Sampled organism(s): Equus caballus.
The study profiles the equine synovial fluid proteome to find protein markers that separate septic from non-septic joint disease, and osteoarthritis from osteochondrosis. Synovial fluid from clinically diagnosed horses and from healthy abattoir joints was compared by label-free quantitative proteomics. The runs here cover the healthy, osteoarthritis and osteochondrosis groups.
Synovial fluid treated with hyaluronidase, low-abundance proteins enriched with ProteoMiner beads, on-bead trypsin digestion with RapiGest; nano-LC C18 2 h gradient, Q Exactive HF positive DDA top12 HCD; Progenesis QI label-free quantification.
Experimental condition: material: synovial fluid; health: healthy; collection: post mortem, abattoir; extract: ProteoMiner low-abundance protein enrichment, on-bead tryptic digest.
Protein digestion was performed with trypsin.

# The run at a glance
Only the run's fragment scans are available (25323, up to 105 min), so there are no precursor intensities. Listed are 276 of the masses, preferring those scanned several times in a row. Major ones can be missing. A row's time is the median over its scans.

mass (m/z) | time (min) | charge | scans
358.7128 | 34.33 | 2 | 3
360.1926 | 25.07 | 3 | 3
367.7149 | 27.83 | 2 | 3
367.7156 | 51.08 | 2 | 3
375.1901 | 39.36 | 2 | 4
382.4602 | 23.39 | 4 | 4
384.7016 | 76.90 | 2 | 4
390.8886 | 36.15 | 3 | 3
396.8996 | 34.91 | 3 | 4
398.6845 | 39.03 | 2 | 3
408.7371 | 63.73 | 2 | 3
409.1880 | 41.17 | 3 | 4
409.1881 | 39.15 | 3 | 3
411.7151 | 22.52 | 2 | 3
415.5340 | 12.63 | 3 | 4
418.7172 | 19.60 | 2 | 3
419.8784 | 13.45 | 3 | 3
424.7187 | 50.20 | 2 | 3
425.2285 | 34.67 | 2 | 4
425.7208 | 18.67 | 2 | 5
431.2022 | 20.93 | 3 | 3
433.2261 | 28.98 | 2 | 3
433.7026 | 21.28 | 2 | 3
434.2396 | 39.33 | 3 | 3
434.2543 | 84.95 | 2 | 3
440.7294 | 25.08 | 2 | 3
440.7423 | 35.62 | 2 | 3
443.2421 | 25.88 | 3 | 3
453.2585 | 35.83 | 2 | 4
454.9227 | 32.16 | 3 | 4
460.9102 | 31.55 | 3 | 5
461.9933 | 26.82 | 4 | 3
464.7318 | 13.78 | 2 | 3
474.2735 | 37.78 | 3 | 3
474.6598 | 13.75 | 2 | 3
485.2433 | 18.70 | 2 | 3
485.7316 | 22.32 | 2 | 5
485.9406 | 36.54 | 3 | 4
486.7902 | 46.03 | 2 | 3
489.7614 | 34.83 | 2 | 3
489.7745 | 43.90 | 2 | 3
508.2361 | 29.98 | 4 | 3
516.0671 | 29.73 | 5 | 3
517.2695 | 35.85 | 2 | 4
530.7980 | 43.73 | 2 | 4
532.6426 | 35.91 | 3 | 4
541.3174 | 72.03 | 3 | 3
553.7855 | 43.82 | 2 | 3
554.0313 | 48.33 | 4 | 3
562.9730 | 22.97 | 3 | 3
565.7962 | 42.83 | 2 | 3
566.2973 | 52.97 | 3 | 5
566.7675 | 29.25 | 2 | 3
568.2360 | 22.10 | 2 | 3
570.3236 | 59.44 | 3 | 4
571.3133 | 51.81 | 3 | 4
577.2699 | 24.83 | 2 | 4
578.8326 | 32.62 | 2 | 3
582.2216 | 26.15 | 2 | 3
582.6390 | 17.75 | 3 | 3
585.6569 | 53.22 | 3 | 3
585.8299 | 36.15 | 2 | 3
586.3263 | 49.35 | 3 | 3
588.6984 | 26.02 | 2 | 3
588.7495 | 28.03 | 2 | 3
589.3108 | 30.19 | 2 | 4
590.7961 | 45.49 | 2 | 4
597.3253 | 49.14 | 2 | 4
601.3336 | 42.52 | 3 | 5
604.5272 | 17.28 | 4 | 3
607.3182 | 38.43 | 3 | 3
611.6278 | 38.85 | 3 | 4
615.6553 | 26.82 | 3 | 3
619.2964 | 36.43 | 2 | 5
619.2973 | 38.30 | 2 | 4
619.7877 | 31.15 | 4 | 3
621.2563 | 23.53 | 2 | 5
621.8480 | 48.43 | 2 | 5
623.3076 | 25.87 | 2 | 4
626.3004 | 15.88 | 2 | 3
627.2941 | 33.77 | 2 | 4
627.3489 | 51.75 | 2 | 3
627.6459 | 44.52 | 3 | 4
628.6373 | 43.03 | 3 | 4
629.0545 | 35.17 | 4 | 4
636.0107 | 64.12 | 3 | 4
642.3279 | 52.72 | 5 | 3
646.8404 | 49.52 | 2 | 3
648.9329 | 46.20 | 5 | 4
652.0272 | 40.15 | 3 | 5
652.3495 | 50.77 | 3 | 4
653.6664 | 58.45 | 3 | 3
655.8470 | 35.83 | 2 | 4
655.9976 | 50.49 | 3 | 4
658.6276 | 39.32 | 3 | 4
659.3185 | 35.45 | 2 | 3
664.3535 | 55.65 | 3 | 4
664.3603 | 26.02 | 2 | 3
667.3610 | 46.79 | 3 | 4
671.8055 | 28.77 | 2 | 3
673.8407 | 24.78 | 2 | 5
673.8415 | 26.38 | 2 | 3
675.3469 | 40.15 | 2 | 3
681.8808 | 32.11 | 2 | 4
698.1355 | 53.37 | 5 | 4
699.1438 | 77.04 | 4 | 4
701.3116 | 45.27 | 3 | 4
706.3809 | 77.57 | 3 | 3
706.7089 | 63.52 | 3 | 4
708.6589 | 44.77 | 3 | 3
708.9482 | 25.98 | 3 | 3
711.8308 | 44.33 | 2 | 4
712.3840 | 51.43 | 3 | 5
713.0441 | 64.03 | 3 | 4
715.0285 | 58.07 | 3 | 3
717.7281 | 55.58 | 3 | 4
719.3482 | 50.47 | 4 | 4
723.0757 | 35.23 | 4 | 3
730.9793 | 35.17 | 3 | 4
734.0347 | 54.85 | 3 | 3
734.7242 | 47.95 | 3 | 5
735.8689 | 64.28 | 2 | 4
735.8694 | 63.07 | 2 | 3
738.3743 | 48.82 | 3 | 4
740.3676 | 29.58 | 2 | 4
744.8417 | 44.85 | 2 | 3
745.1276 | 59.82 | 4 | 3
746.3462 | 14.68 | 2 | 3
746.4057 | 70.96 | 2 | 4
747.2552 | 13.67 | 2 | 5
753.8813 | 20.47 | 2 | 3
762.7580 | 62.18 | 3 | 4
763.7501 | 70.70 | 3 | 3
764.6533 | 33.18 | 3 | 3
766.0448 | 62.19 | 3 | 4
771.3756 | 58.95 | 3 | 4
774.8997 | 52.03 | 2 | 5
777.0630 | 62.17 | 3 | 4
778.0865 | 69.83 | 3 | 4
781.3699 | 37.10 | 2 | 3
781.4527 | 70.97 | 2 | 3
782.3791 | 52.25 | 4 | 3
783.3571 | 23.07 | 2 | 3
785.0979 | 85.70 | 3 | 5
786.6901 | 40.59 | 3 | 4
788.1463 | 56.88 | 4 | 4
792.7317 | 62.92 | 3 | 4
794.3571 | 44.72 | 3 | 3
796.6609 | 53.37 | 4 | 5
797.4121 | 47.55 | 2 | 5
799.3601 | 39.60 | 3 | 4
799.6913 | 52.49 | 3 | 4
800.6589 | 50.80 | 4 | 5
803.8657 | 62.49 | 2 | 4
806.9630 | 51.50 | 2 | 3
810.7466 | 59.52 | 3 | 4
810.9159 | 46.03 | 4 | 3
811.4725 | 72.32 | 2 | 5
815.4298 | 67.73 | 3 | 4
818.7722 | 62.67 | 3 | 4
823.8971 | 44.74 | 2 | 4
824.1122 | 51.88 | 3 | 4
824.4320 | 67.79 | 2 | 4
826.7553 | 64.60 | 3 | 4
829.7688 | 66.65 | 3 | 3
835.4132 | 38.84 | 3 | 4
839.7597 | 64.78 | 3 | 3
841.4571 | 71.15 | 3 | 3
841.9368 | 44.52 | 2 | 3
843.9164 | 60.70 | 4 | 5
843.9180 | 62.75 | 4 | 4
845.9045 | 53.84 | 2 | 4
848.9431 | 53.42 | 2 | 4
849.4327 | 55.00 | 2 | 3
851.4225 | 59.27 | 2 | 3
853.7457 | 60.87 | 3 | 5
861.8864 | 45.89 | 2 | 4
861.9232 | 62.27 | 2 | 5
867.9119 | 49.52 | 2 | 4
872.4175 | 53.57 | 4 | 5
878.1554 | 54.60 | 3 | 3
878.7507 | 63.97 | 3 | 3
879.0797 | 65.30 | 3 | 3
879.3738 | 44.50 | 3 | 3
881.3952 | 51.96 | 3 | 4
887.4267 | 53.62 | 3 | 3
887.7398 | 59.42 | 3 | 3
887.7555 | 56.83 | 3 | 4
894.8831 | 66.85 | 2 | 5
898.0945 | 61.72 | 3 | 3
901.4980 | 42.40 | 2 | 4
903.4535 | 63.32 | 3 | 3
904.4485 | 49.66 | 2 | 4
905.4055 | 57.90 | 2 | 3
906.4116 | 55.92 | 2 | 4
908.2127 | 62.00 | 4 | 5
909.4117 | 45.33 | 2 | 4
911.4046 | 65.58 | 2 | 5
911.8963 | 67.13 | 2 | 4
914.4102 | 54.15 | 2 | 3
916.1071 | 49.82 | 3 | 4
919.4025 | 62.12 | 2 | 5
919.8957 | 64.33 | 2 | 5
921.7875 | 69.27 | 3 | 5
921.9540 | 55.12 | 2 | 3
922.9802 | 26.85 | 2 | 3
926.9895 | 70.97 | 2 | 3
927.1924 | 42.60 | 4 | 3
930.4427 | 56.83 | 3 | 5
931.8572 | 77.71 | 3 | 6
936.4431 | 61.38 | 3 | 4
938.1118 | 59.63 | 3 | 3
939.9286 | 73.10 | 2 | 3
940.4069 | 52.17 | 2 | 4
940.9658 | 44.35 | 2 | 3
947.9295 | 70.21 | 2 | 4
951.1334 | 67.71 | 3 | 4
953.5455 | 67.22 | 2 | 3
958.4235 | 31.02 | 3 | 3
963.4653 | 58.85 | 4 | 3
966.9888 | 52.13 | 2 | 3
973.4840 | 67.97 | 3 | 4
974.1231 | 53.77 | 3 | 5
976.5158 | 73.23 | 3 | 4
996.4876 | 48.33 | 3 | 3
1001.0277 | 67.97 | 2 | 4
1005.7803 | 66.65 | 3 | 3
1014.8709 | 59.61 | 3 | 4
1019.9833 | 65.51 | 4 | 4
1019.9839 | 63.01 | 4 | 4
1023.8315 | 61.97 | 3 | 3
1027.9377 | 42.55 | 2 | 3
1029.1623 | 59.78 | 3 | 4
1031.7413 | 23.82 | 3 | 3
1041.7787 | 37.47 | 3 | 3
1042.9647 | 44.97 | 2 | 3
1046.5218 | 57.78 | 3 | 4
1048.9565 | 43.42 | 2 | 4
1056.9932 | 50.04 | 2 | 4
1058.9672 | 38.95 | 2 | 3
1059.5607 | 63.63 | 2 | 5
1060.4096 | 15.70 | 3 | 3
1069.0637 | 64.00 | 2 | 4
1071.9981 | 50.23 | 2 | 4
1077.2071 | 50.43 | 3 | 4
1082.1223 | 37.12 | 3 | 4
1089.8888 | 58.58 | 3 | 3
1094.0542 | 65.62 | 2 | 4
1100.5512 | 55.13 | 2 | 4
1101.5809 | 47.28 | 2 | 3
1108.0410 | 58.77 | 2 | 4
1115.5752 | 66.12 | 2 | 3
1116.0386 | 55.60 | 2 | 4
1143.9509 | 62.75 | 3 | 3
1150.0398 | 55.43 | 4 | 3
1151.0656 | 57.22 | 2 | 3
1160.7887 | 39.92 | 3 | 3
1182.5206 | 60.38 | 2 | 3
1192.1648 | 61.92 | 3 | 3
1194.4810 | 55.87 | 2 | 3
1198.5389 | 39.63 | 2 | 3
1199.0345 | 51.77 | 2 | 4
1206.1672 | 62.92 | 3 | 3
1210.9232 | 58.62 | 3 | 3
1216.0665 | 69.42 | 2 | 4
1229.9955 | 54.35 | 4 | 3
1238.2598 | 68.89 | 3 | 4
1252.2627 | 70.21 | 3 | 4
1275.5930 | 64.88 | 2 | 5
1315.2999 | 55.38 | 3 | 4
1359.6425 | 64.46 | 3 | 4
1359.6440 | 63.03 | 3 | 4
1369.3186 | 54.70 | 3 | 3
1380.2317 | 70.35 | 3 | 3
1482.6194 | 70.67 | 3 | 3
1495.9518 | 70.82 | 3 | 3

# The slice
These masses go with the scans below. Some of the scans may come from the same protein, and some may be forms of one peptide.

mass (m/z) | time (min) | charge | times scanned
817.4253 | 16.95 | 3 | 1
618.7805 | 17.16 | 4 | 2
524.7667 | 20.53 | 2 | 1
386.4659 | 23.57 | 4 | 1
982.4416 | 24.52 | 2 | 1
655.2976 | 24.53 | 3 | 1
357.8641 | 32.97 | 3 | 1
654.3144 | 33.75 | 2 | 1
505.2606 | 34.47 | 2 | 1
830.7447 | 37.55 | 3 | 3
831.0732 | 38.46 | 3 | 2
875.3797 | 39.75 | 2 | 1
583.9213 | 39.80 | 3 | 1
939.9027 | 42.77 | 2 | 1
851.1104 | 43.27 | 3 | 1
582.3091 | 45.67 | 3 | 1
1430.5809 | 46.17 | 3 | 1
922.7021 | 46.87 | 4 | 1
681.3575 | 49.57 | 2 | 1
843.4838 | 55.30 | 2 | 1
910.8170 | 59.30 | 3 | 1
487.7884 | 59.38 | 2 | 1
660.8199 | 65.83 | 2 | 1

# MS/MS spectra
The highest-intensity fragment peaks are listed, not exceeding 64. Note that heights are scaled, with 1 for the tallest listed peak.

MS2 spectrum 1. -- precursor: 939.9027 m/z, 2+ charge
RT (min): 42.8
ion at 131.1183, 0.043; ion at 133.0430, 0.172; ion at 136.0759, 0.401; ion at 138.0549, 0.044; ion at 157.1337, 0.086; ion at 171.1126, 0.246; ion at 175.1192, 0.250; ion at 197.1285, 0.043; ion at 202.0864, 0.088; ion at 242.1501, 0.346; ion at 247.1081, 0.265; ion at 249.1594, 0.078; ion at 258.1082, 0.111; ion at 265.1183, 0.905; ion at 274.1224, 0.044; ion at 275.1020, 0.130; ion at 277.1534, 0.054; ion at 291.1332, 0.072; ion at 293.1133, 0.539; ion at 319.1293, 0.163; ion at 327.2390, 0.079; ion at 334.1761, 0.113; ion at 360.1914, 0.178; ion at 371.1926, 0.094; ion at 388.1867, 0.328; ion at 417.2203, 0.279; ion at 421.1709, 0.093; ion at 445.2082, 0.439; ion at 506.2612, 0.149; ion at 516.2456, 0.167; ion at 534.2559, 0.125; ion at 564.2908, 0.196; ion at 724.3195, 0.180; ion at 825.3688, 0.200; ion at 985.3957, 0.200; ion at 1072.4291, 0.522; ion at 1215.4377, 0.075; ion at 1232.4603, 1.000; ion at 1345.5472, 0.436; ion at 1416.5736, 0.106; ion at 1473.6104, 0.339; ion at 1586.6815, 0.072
Peptide matches:
1. EYLGAIC[+57.0215]SC[+57.0215]TC[+57.0215]FGGQR, 99%
Source protein: Fibronectin (FN1, Q28377)
Labelled peaks:
- imm(C(cam)), 133.0430
- imm(Y), 136.0759
- internal-LG, 171.1126
- y1, 175.1192
- internal-LGA, 242.1501
- internal-YL-CO, 249.1594
- a2, 265.1183
- internal-IC[+57.0215], 274.1224
- b2-H2O, 275.1020
- internal-YL, 277.1534
- b2, 293.1133
- internal-YLG, 334.1761
- b3-H2O, 388.1867
- y4, 417.2203
- b4-H2O, 445.2082
- a5, 506.2612
- b5-H2O, 516.2456
- b5, 534.2559
- y5, 564.2908
- y6, 724.3195
- y7, 825.3688
- y8, 985.3957
- y9, 1072.4291
- y10-NH3, 1215.4377
- y10, 1232.4603
- y11, 1345.5472
- y12, 1416.5736
- y13, 1473.6104
- y14, 1586.6815

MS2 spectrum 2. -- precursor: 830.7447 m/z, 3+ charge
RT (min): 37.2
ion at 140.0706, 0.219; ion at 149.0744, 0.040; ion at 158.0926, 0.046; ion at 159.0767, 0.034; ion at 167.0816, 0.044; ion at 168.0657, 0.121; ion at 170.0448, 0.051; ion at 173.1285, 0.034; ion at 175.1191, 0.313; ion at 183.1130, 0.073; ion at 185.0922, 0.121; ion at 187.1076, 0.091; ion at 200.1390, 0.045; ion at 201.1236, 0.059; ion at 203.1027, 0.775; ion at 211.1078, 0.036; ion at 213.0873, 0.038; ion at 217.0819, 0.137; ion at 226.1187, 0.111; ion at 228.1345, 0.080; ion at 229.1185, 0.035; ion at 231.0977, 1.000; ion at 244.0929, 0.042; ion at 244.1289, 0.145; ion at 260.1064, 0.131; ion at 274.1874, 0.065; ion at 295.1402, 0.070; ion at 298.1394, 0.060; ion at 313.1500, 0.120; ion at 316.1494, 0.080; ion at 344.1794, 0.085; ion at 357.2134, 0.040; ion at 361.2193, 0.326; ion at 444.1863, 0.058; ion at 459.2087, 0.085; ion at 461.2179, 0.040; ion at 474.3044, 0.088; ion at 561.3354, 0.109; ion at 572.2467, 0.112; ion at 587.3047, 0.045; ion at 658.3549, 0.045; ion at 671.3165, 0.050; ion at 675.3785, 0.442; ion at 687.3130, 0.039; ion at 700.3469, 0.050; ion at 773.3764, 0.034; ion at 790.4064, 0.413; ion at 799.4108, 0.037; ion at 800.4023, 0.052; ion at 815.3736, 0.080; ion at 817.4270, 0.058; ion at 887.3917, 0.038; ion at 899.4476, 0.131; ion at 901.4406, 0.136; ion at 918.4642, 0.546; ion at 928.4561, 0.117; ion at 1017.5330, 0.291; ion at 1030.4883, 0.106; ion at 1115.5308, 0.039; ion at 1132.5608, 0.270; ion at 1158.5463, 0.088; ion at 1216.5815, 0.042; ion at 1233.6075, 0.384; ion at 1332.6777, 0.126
Peptide matches:
1. TEIDKPSQMQVTDVQDNSISVR, 99%
Source protein: Fibronectin (FN1, Q28377)
Labelled peaks:
- y1-NH3, 158.0926
- internal-PS-H2O, 167.0816
- internal-VT-CO, 173.1285
- y1, 175.1191
- internal-VT-H2O, 183.1130
- internal-PS, 185.0922
- internal-SV, 187.1076
- internal-QV-CO, 200.1390
- internal-VT, 201.1236
- a2, 203.1027
- b2-H2O, 213.0873
- internal-TD, 217.0819
- internal-QV, 228.1345
- internal-ID, 229.1185
- b2, 231.0977
- internal-QD, 244.0929
- internal-DK, 244.1289
- internal-QM, 260.1064
- y2, 274.1874
- internal-PSQ-H2O, 295.1402
- internal-VTD-H2O, 298.1394
- internal-PSQ, 313.1500
- internal-VTD, 316.1494
- b3, 344.1794
- internal-IDK, 357.2134
- y3, 361.2193
- b4, 459.2087
- y4, 474.3044
- y5, 561.3354
- internal-PSQMQ, 572.2467
- b5, 587.3047
- y6-NH3, 658.3549
- b12-NH3 2+, 671.3165
- y6, 675.3785
- y7-NH3, 773.3764
- y7, 790.4064
- b8, 899.4476
- y8-NH3, 901.4406
- y8, 918.4642
- y9, 1017.5330
- b9, 1030.4883
- y10-NH3, 1115.5308
- y10, 1132.5608
- b10, 1158.5463
- y11-NH3, 1216.5815
- y11, 1233.6075
- y12, 1332.6777

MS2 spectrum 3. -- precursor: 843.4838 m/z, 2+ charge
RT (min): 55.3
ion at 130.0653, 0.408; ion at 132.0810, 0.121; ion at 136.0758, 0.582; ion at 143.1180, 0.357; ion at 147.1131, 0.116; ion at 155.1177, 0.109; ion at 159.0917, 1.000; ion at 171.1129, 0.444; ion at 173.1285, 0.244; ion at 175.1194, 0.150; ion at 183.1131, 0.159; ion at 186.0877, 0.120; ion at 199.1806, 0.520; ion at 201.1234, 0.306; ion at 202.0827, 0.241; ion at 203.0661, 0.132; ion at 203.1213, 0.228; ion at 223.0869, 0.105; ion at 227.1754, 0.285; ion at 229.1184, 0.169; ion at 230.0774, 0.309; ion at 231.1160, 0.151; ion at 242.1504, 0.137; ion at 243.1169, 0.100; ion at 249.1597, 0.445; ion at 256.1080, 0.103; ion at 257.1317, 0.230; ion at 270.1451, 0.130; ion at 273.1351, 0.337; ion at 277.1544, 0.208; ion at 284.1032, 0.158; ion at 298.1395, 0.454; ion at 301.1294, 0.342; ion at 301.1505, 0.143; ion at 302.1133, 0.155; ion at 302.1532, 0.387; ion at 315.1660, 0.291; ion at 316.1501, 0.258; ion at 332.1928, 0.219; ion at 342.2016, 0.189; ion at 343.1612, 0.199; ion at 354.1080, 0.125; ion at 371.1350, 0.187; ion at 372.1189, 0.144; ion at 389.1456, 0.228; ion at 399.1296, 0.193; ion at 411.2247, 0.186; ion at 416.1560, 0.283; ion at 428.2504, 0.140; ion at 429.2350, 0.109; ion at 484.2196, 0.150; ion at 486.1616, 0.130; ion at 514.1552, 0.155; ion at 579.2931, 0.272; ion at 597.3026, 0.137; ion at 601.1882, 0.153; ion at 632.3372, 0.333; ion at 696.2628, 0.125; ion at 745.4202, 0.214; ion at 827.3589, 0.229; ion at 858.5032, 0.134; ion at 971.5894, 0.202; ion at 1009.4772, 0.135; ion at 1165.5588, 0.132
Peptide matches:
1. AVMVSNILLISNVNAK, 99%
Source protein: Guanine deaminase (GDA, A0A9L0RZV4)
Labelled peaks:
- a2, 143.1180
- y1, 147.1131
- b2, 171.1129
- y2-NH3, 201.1234
- internal-VSN, 301.1505
- b3, 302.1532
- y3-NH3, 315.1660
- y3, 332.1928
- internal-SNIL, 428.2504
- y6, 632.3372
- y7, 745.4202
- y8, 858.5032
- y9, 971.5894

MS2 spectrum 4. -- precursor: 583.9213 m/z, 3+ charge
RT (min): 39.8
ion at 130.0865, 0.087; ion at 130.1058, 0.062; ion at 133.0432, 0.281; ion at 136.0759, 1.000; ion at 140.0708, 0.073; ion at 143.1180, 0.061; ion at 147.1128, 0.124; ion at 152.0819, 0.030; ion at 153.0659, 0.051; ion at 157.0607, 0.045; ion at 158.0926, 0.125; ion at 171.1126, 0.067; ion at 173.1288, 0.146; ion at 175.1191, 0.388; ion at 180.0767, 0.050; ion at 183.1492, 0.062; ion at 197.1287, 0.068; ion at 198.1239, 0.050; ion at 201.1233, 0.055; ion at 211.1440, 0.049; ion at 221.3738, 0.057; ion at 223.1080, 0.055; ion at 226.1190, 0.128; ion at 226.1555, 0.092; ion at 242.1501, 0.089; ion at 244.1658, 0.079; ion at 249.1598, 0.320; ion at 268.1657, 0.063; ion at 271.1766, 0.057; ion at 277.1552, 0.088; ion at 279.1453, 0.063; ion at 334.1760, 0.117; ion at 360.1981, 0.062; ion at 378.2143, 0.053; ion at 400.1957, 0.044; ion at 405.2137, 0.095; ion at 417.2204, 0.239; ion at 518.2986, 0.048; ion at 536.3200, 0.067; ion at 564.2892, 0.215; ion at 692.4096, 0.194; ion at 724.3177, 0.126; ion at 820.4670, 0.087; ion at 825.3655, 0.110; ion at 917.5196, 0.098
Compared with scan 1, the neutral mass is about 129.05 Da lighter. The peaks in common include that scan's y1, y4, y5, y6 and y7. Moved by the same mass: scan 1's b5 to 405.2137 (b4 here).
Peptide matches:
1. YLGAIC[+57.0215]SC[+57.0215]TC[+57.0215]FGGQR, 99%
Source protein: Fibronectin (FN1, Q28377)
Labelled peaks:
- imm(C(cam)), 133.0432
- imm(Y), 136.0759
- internal-LG-CO, 143.1180
- y1-NH3, 158.0926
- internal-LG, 171.1126
- y1, 175.1191
- internal-LGA, 242.1501
- a2, 249.1598
- b2, 277.1552
- b3, 334.1760
- y3, 360.1981
- y4-NH3, 400.1957
- b4, 405.2137
- y4, 417.2204
- b5, 518.2986
- y5, 564.2892
- y6, 724.3177
- y7, 825.3655

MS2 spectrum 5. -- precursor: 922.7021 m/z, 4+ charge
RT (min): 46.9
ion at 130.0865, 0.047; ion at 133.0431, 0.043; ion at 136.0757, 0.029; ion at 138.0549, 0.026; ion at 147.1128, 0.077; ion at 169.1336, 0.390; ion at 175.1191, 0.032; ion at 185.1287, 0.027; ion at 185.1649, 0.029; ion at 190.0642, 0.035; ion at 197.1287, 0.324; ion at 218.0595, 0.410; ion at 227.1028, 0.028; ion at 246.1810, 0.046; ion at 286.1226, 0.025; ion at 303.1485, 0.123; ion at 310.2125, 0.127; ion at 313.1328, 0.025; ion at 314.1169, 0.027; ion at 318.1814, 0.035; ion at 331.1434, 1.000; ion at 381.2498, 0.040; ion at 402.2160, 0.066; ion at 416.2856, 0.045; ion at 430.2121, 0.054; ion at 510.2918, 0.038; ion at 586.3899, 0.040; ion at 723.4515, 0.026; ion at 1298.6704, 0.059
Peptide matches:
1. C[+57.0215]GLVPVLAENYETRPGSAC[+57.0215]VDTPEEGYHAVAVVK, 90%
Source protein: a variant or close relative of Serotransferrin (TF, P27425)
Labelled peaks:
- y1-NH3, 130.0865
- a1, 133.0431
- imm(Y), 136.0757
- y1, 147.1128
- internal-VP-CO, 169.1336
- internal-LA, 185.1287
- a2, 190.0642
- internal-VP, 197.1287
- b2, 218.0595
- internal-PE, 227.1028
- y2, 246.1810
- a3, 303.1485
- internal-LVP, 310.2125
- b3-H2O, 313.1328
- b3, 331.1434
- internal-PVLA, 381.2498
- a4, 402.2160
- y4, 416.2856
- b4, 430.2121
- internal-PVLAE, 510.2918
- y6, 586.3899
- y7, 723.4515
- y12, 1298.6704

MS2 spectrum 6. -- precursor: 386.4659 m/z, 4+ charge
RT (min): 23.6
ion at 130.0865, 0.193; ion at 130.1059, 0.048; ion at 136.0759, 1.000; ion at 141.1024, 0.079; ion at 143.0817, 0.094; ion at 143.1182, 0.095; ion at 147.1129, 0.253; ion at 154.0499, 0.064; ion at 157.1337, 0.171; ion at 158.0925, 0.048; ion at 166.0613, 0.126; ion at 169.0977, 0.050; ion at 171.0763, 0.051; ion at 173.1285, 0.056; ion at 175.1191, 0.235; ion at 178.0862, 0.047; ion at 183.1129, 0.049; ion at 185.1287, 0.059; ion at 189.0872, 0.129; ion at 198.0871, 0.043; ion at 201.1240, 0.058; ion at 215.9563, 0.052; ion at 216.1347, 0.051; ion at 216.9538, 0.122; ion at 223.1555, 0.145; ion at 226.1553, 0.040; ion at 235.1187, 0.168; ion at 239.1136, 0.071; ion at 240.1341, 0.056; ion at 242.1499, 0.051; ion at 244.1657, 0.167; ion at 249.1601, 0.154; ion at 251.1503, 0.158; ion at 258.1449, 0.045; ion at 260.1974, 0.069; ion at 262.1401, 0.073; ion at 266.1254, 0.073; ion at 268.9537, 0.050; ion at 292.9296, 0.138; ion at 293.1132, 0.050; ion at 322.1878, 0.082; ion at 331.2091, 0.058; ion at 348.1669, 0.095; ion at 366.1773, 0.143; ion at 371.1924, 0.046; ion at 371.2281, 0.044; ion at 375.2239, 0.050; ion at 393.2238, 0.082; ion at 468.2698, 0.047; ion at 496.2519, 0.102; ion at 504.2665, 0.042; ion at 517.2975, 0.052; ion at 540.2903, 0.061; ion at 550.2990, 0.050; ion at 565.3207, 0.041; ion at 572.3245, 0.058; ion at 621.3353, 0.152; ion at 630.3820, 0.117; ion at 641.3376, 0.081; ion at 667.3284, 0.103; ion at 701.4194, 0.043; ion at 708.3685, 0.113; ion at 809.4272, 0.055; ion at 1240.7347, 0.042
Peptide matches:
1. IAAIHIDPATHQQK, 90%
Source protein: Fatty acid synthase (FASN, F7DDN1)
Labelled peaks:
- y1-NH3, 130.0865
- y1, 147.1129
- a2, 157.1337
- b2, 185.1287
- y2-NH3, 258.1449
- y4, 540.2903
- y5, 641.3376
- y7, 809.4272

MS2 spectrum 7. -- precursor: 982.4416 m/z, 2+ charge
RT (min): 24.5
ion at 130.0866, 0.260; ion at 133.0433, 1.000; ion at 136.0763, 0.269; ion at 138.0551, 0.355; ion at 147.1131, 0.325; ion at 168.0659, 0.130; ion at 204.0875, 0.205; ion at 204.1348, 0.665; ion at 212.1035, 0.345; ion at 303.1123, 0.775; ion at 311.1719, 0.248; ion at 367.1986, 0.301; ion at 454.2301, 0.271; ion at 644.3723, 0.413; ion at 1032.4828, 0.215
Peptide matches:
1. AAC[+57.0215]VC[+57.0215]QELHNQQASYGK, 90%
Source protein: Serotransferrin (TF, P27425)
Labelled peaks:
- y1-NH3, 130.0866
- imm(C(cam)), 133.0433
- imm(Y), 136.0763
- y1, 147.1131
- y2, 204.1348
- b3, 303.1123
- y3, 367.1986
- y4, 454.2301
- y9, 1032.4828

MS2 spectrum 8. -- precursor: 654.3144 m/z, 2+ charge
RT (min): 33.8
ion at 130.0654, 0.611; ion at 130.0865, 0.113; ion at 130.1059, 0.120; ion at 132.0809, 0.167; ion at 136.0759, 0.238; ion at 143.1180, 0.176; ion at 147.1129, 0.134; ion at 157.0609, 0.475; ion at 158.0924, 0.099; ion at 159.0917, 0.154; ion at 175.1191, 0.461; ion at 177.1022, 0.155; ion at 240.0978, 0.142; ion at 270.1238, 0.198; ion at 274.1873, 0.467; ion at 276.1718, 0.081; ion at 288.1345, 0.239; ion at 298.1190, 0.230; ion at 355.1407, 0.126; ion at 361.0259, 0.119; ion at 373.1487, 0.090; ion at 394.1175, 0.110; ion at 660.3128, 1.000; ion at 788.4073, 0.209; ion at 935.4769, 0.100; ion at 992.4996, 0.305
Peptide matches:
1. EWGFKPC[+57.0215]EVR, 99%
Source protein: Guanine deaminase (GDA, A0A9L0RZV4)
Labelled peaks:
- y1-NH3, 158.0924
- imm(W), 159.0917
- y1, 175.1191
- y2, 274.1873
- internal-FK, 276.1718
- a2, 288.1345
- b2-H2O, 298.1190
- b3-H2O, 355.1407
- b3, 373.1487
- y5, 660.3128
- y6, 788.4073
- y7, 935.4769
- y8, 992.4996

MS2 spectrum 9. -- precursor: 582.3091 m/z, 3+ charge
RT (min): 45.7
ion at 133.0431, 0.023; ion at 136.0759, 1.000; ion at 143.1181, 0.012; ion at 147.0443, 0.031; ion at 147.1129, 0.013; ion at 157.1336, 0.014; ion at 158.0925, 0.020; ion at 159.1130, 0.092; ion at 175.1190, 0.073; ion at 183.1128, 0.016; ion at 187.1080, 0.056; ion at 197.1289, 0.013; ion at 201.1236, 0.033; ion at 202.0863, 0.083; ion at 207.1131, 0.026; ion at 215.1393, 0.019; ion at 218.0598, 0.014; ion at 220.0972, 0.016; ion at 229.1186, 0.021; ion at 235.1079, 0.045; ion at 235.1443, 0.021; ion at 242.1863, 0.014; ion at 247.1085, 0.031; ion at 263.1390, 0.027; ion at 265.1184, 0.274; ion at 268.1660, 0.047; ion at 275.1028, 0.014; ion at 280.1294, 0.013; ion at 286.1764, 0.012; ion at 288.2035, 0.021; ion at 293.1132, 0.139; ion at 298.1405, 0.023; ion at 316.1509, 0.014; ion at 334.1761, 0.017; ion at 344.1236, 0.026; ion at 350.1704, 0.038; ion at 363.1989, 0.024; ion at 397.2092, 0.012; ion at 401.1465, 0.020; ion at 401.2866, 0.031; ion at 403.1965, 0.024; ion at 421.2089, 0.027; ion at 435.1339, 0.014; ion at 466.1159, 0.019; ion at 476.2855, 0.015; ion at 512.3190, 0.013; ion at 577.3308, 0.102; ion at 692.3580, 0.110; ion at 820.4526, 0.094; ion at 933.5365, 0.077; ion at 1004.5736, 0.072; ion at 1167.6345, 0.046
Peptide matches:
1. YEVSVYALKDTLTSR, 99%
Source protein: Fibronectin (FN1, Q28377)
Labelled peaks:
- imm(Y), 136.0759
- y1-NH3, 158.0925
- internal-VS-CO, 159.1130
- y1, 175.1190
- internal-VS, 187.1080
- internal-TL-H2O, 197.1289
- internal-EV-CO, 201.1236
- internal-YA-CO, 207.1131
- internal-TL, 215.1393
- internal-EV, 229.1186
- internal-YA, 235.1079
- internal-VY-CO, 235.1443
- internal-LK, 242.1863
- internal-VY, 263.1390
- a2, 265.1184
- internal-VSV-H2O, 268.1660
- b2-H2O, 275.1028
- internal-VSV, 286.1764
- b2, 293.1132
- internal-EVS-H2O, 298.1405
- internal-EVS, 316.1509
- internal-VYA, 334.1761
- internal-SVY, 350.1704
- y3, 363.1989
- internal-SVYA, 421.2089
- y4, 476.2855
- y5, 577.3308
- y6, 692.3580
- y7, 820.4526
- y8, 933.5365
- y9, 1004.5736
- y10, 1167.6345

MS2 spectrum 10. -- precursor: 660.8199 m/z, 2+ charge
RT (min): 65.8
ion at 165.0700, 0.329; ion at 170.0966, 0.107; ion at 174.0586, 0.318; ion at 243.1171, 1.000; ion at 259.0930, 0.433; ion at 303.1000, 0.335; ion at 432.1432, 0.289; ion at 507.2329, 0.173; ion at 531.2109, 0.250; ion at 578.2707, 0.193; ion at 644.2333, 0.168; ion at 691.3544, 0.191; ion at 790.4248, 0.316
Peptide matches:
1. [+42.0106]-MEEVVIAGMSGR, 99%
Source protein: Fatty acid synthase (FASN, F7DDN1)
Labelled peaks:
- b1, 174.0586
- internal-EE, 259.0930
- b2, 303.1000
- b3, 432.1432
- y5, 507.2329
- b4, 531.2109
- y6, 578.2707
- y7, 691.3544
- y8, 790.4248

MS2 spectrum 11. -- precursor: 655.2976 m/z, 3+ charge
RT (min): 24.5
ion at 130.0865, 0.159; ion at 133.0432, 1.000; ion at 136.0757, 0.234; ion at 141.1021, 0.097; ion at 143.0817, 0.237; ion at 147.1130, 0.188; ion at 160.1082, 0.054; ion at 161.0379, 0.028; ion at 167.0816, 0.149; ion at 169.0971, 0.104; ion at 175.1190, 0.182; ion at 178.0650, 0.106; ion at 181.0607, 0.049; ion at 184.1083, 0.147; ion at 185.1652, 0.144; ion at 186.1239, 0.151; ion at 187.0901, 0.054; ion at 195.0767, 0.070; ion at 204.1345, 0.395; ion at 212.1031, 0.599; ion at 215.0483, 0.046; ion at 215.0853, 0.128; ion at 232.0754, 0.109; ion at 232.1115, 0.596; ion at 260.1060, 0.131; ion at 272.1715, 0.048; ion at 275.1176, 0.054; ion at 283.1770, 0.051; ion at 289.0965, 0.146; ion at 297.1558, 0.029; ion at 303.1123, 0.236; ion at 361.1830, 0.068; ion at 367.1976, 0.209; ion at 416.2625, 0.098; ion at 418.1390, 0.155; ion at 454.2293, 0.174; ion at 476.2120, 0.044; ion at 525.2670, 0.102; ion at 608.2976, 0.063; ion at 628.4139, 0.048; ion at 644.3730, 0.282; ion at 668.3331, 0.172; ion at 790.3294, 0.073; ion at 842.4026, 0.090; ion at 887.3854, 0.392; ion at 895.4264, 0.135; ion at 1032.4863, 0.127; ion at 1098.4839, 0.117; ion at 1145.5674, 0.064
Same neutral mass as scan 7, in a different charge state and at about the same time. The peaks in common include that scan's b3, y1, y2, y3, y4 and y9.
Peptide matches:
1. AAC[+57.0215]VC[+57.0215]QELHNQQASYGK, 99%
Source protein: Serotransferrin (TF, P27425)
Labelled peaks:
- y1-NH3, 130.0865
- imm(C(cam)), 133.0432
- imm(Y), 136.0757
- b2, 143.0817
- y1, 147.1130
- y2-H2O, 186.1239
- y2, 204.1345
- a3, 275.1176
- b3, 303.1123
- y3, 367.1976
- internal-C[+57.0215]QE, 418.1390
- y4, 454.2293
- y5, 525.2670
- y8, 895.4264
- y9, 1032.4863
- y10, 1145.5674

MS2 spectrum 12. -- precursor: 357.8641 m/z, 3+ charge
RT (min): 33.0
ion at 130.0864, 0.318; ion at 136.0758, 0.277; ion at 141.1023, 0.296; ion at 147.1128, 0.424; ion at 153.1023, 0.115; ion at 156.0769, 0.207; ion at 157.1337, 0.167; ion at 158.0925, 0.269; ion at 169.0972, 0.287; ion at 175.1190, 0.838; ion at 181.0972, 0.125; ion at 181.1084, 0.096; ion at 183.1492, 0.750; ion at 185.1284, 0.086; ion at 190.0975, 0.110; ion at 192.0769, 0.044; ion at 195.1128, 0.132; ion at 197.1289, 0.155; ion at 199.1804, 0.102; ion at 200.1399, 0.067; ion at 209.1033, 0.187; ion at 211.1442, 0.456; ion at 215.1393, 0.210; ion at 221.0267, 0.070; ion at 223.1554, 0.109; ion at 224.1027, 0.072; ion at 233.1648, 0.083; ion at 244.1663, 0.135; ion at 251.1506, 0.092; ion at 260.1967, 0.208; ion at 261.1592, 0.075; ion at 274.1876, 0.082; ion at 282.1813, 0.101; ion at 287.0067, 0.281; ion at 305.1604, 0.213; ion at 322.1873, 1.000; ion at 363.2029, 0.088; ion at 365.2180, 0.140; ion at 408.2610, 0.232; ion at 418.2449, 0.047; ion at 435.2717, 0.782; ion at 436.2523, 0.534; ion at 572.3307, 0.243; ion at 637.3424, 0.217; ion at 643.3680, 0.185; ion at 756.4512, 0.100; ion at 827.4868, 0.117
Peptide matches:
1. M[+15.9949]PALAHIFR, 99%
Source protein: Guanine deaminase (GDA, A0A9L0RZV4)
Labelled peaks:
- y1-NH3, 158.0925
- y1, 175.1190
- b2-CH4SO, 181.0972
- internal-PAL, 282.1813
- y2-NH3, 305.1604
- y2, 322.1873
- b4-CH4SO, 365.2180
- y3-NH3, 418.2449
- y3, 435.2717
- b5-CH4SO, 436.2523
- y4, 572.3307
- y5, 643.3680
- y6, 756.4512
- y7, 827.4868

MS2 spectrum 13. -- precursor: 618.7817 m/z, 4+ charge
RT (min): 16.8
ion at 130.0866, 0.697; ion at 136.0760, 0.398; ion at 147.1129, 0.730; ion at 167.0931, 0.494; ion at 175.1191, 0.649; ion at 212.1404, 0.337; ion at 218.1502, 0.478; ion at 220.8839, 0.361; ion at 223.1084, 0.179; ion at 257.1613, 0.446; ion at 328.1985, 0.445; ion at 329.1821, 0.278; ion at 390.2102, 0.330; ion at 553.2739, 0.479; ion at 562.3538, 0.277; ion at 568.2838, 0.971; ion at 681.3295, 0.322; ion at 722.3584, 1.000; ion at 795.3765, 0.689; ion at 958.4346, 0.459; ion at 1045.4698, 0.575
Peptide matches:
1. [+57.0215]-RPGAEPGHEGSTGHSYNQYSQR, 35%
2. something else, 65%
Source protein: Fibronectin (FN1, Q28377), if the peptide is right
Labelled peaks:
- imm(Y), 136.0760
- y1, 175.1191
- y3, 390.2102
- y4, 553.2739
- b5, 568.2838
- y5, 681.3295
- b7, 722.3584
- y6, 795.3765
- y7, 958.4346

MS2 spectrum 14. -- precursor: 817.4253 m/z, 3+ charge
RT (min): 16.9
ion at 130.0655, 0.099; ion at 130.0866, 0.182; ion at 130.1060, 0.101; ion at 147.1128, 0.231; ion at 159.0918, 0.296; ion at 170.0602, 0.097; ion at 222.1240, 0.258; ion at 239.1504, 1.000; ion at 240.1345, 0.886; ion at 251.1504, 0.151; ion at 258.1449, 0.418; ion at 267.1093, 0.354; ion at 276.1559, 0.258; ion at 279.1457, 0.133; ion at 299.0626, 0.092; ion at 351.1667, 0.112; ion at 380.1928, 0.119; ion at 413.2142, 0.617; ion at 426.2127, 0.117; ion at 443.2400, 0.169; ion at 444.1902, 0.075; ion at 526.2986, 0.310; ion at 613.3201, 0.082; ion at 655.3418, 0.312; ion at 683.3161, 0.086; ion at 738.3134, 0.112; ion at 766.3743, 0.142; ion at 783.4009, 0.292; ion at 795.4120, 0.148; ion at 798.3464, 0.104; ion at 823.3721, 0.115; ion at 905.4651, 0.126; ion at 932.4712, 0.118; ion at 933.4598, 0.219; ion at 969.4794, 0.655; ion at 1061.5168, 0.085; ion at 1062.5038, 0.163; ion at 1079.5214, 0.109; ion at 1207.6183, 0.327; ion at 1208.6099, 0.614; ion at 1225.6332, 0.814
Peptide matches: unidentified

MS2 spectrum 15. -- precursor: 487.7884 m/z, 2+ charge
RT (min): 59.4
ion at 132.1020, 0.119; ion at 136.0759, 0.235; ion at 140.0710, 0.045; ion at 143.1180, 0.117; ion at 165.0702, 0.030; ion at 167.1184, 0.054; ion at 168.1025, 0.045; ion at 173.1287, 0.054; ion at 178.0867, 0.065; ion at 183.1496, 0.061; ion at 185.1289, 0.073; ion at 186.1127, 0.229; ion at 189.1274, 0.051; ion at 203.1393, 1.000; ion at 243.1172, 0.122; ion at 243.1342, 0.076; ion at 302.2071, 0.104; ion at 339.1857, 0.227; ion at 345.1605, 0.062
Peptide matches: unknown

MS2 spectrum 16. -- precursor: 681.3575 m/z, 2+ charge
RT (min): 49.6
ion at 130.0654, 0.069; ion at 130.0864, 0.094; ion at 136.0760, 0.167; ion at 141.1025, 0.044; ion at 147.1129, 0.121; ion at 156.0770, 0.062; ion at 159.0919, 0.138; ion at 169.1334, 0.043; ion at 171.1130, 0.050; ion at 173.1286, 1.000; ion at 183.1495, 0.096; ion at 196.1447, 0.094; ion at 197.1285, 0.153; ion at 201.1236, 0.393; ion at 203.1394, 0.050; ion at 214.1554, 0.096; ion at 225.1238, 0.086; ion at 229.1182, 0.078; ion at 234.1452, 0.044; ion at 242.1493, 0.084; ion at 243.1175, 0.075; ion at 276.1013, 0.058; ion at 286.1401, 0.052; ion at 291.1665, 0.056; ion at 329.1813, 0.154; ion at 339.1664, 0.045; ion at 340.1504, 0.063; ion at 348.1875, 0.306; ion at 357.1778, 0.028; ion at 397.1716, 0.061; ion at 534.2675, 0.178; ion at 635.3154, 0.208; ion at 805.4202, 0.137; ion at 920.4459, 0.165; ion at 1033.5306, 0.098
Peptide matches:
1. SIQLDGLTWGGSK, 99%
Source protein: Elongation factor 1-delta (EEF1D, A0A9L0TU59)
Labelled peaks:
- y1-NH3, 130.0864
- y1, 147.1129
- imm(W), 159.0919
- internal-GL, 171.1130
- a2, 173.1286
- b2, 201.1236
- internal-IQ-CO, 214.1554
- internal-LD, 229.1182
- y2, 234.1452
- internal-IQ, 242.1493
- internal-LDG, 286.1401
- y3, 291.1665
- b3, 329.1813
- y4, 348.1875
- internal-QLD, 357.1778
- y5, 534.2675
- y6, 635.3154
- y8, 805.4202
- y9, 920.4459
- y10, 1033.5306

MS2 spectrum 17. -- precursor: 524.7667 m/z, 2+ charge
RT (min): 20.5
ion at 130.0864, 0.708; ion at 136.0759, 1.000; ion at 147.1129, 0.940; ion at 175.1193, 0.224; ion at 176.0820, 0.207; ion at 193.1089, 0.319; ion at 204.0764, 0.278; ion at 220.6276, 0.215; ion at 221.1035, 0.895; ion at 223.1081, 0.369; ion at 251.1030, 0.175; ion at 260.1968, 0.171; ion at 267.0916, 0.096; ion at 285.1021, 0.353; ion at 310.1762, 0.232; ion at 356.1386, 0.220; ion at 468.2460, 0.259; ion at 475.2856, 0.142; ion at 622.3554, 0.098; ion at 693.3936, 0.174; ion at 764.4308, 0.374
Peptide matches:
1. M[+15.9949]HAAFGGTLK, 99%
Source protein: Phospholipid transfer protein (PLTP, F7CR03)
Labelled peaks:
- y1-NH3, 130.0864
- y1, 147.1129
- b2-CH4SO, 221.1035
- y2, 260.1968
- b2-H2O, 267.0916
- b2, 285.1021
- b3, 356.1386
- y5, 475.2856
- y6, 622.3554
- y7, 693.3936
- y8, 764.4308

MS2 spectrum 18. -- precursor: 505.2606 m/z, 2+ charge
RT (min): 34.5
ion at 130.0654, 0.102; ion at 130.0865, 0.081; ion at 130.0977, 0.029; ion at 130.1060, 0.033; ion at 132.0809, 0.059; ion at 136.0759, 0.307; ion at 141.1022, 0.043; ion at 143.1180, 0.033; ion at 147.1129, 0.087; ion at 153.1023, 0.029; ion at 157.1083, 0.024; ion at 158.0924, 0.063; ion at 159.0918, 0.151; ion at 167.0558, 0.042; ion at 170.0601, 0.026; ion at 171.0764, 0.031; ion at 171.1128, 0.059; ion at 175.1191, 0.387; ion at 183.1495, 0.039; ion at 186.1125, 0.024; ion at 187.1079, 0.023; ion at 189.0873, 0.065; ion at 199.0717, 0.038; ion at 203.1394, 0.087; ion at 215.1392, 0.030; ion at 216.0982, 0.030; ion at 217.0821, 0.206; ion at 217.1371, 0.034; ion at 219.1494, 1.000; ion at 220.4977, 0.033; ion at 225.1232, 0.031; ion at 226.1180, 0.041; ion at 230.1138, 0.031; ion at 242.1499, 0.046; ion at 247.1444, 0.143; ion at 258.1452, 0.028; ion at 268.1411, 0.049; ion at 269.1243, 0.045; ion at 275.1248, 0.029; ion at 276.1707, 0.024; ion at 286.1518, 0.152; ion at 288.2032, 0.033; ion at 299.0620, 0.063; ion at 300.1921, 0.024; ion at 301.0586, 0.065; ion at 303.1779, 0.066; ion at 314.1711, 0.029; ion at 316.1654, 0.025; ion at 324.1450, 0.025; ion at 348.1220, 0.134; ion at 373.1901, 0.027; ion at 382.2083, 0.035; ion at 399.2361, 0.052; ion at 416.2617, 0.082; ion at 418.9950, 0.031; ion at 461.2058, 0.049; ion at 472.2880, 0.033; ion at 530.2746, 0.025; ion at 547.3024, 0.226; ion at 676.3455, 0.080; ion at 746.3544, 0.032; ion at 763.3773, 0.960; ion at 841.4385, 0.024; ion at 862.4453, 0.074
Peptide matches:
1. FVSEMLQR, 99%
Source protein: Guanine deaminase (GDA, A0A9L0RZV4)
Labelled peaks:
- y1-H2O, 157.1083
- y1-NH3, 158.0924
- y1, 175.1191
- internal-VS, 187.1079
- internal-SE-CO, 189.0873
- internal-SE-H2O, 199.0717
- internal-SE, 217.0821
- a2, 219.1494
- internal-LQ, 242.1499
- b2, 247.1444
- y2-NH3, 286.1518
- y2, 303.1779
- b3-H2O, 316.1654
- internal-SEM, 348.1220
- y6-H2O 2+, 373.1901
- y3-NH3, 399.2361
- y3, 416.2617
- internal-SEML, 461.2058
- y4-NH3, 530.2746
- y4, 547.3024
- y5, 676.3455
- y6-NH3, 746.3544
- y6, 763.3773
- y7, 862.4453

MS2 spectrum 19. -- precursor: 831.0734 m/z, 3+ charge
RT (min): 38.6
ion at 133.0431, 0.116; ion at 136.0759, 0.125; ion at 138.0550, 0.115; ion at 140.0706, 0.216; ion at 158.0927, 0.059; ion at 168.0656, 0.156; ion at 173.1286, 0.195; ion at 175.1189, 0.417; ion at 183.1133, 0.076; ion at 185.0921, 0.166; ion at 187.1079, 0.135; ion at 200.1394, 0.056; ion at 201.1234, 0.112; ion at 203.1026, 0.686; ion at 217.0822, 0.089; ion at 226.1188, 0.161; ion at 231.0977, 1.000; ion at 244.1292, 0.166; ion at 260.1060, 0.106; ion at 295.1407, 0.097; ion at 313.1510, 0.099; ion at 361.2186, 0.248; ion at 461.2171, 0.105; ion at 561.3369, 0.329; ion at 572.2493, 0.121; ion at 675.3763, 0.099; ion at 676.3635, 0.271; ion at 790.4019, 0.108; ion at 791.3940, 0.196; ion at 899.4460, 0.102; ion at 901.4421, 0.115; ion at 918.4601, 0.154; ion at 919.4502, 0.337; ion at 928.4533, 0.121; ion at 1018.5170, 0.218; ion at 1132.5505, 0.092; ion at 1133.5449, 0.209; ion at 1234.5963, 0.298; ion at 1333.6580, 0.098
Against scan 2, this peptide measures about 0.99 Da heavier. Shared peaks include that scan's b2, b8, y1, y3 and y5. Shifted by that mass: scan 2's y6 to 676.3635, y7 to 791.3940, y8 to 919.4502, y9 to 1018.5170, y10 to 1133.5449.
Peptide matches:
1. TEIDKPSQMQVTDVQDN[+0.9840]SISVR, 90%
2. TEIDKPSQMQVTDVQ[+0.9840]DNSISVR, 5%
Source protein: Fibronectin (FN1, Q28377)
Labelled peaks, assuming the first:
- y1-NH3, 158.0927
- internal-VT-CO, 173.1286
- y1, 175.1189
- internal-VT-H2O, 183.1133
- internal-PS, 185.0921
- internal-SV, 187.1079
- internal-VT, 201.1234
- a2, 203.1026
- internal-TD, 217.0822
- b2, 231.0977
- internal-DK, 244.1292
- internal-QM, 260.1060
- internal-PSQ-H2O, 295.1407
- internal-PSQ, 313.1510
- y3, 361.2186
- y5, 561.3369
- internal-PSQMQ, 572.2493
- y6, 676.3635
- y7, 791.3940
- b8, 899.4460
- y8-H2O, 901.4421
- y8, 919.4502
- y9, 1018.5170
- y10, 1133.5449
- y11, 1234.5963
- y12, 1333.6580

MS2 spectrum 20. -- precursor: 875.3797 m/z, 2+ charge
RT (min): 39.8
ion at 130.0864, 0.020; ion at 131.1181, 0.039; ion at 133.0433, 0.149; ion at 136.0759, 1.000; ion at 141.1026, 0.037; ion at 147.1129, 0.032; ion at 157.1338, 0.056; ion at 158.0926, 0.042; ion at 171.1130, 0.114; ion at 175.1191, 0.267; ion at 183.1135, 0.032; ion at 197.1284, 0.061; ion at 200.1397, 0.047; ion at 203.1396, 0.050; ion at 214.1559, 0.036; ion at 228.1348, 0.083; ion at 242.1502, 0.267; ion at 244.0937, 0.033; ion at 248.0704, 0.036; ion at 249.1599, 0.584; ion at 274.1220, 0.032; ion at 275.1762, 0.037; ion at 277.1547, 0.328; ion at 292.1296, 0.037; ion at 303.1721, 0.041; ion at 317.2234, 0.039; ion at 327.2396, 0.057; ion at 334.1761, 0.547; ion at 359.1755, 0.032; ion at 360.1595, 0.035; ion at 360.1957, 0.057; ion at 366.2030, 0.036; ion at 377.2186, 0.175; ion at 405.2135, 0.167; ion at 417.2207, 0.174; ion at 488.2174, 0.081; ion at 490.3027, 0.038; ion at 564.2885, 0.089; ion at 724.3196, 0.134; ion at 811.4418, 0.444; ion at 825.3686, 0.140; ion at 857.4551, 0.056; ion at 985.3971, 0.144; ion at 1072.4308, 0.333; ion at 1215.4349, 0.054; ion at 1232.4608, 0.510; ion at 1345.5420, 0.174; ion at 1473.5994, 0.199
Same neutral mass as scan 4, in a different charge state and at about the same time. Recurring here: scan 4's b3, b4, y1, y3, y4, y5, y6 and y7.
Peptide matches:
1. YLGAIC[+57.0215]SC[+57.0215]TC[+57.0215]FGGQR, 99%
Source protein: Fibronectin (FN1, Q28377)
Labelled peaks:
- imm(C(cam)), 133.0433
- imm(Y), 136.0759
- y1-NH3, 158.0926
- internal-LG, 171.1130
- y1, 175.1191
- internal-LGA, 242.1502
- internal-C[+57.0215]S, 248.0704
- a2, 249.1599
- internal-IC[+57.0215], 274.1220
- b2, 277.1547
- b3, 334.1761
- y3, 360.1957
- a4, 377.2186
- b4, 405.2135
- y4, 417.2207
- y5, 564.2885
- y6, 724.3196
- y7, 825.3686
- y8, 985.3971
- y9, 1072.4308
- y10-NH3, 1215.4349
- y10, 1232.4608
- y11, 1345.5420
- y13, 1473.5994

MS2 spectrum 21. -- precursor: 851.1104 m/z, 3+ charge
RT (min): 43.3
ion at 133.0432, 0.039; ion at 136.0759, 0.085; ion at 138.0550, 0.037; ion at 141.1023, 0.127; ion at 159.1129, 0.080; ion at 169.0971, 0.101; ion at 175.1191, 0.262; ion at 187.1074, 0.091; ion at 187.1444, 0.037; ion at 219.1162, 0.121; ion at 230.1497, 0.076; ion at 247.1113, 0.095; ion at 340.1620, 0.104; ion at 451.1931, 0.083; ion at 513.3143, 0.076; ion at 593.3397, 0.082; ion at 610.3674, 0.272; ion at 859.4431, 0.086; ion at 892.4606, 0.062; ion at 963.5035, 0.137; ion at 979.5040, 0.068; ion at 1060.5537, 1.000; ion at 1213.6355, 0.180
Peptide matches:
1. TKTETITGFQVDAVPAN[-17.0265]GQPPIQR, 25%
2. TKTETITGFQVDAVPANGQ[-17.0265]PPIQR, 10%
3. something else, 65%
Source protein: Fibronectin (FN1, Q28377), if the peptide is right
Labelled peaks, assuming the first:
- internal-PA-CO, 141.1023
- internal-PA, 169.0971
- y1, 175.1191
- b2, 230.1497
- internal-PAN[-17.0265]GQ, 451.1931
- y4, 513.3143
- y5-NH3, 593.3397
- y5, 610.3674
- y8, 892.4606
- y9, 963.5035
- b9, 979.5040
- y10, 1060.5537
- y12-NH3, 1213.6355

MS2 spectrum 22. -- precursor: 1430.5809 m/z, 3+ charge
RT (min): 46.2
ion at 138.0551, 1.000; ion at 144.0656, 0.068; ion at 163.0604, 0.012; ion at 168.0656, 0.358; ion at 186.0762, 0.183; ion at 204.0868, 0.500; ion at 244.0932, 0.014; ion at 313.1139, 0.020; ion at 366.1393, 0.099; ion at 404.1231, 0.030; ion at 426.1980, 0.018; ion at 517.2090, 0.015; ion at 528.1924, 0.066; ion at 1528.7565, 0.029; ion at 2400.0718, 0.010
Peptide matches: unidentified

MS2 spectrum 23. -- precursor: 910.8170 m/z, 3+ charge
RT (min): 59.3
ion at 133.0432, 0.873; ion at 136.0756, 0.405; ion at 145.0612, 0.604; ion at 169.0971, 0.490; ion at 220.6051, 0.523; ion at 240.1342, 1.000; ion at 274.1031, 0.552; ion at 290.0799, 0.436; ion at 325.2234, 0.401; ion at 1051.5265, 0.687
Peptide matches:
1. SGEC[+57.0215]PAAIVGGINVLLKPNTSVQFMK, 60%
2. something else, 40%
Source protein: Fatty acid synthase (FASN, F7DDN1), if the peptide is right
Labelled peaks:
- imm(C(cam)), 133.0432
- b2, 145.0612
- internal-PAA, 240.1342
- b3, 274.1031
- y9, 1051.5265

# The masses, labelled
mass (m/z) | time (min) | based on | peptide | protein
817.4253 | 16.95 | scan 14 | unknown | -
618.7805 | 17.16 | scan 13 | [+57.0215]-RPGAEPGHEGSTGHSYNQYSQR (only a guess) | FN1, if the peptide is right
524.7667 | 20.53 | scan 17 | M[+15.9949]HAAFGGTLK | PLTP
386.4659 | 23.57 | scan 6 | IAAIHIDPATHQQK | FASN
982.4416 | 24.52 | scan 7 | AAC[+57.0215]VC[+57.0215]QELHNQQASYGK | TF
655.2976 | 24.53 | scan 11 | AAC[+57.0215]VC[+57.0215]QELHNQQASYGK | TF
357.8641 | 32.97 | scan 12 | M[+15.9949]PALAHIFR | GDA
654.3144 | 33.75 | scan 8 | EWGFKPC[+57.0215]EVR | GDA
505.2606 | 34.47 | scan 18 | FVSEMLQR | GDA
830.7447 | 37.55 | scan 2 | TEIDKPSQMQVTDVQDNSISVR | FN1
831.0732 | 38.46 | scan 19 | TEIDKPSQMQVTDVQDN[+0.9840]SISVR (site uncertain) | FN1
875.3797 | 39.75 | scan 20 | YLGAIC[+57.0215]SC[+57.0215]TC[+57.0215]FGGQR | FN1
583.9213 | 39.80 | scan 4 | YLGAIC[+57.0215]SC[+57.0215]TC[+57.0215]FGGQR | FN1
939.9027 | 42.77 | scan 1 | EYLGAIC[+57.0215]SC[+57.0215]TC[+57.0215]FGGQR | FN1
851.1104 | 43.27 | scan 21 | TKTETITGFQVDAVPAN[-17.0265]GQPPIQR (only a guess) | FN1, if the peptide is right
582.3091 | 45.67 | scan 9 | YEVSVYALKDTLTSR | FN1
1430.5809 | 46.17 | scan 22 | unknown | -
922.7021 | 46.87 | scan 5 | C[+57.0215]GLVPVLAENYETRPGSAC[+57.0215]VDTPEEGYHAVAVVK | a variant or close relative of TF
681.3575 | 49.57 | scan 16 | SIQLDGLTWGGSK | EEF1D
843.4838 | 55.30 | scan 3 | AVMVSNILLISNVNAK | GDA
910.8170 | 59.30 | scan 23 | SGEC[+57.0215]PAAIVGGINVLLKPNTSVQFMK (uncertain) | FASN, if the peptide is right
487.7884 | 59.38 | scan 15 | unknown | -
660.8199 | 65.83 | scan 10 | [+42.0106]-MEEVVIAGMSGR | FASN

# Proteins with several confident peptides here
- Scans 1, 2, 4, 9, 19 and 20: 4 peptides of Fibronectin (FN1, Q28377). These scans cover residues 1631-1652, 1879-1893 and 2402-2417 of its 2477 residues. Scans 13 and 21 may belong here too.
- Scans 3, 8, 12 and 18: 4 peptides of Guanine deaminase (GDA, A0A9L0RZV4). These scans cover residues 6-14, 57-66, 194-201 and 357-372 of its 465 residues.
- Scans 5, 7 and 11: 2 peptides of Serotransferrin (TF, P27425) or of its close relatives.
- Scans 6 and 10: 2 peptides of Fatty acid synthase (FASN, F7DDN1). These scans cover residues 79-90 and 1134-1147 of its 2594 residues. Scan 23 may belong here too.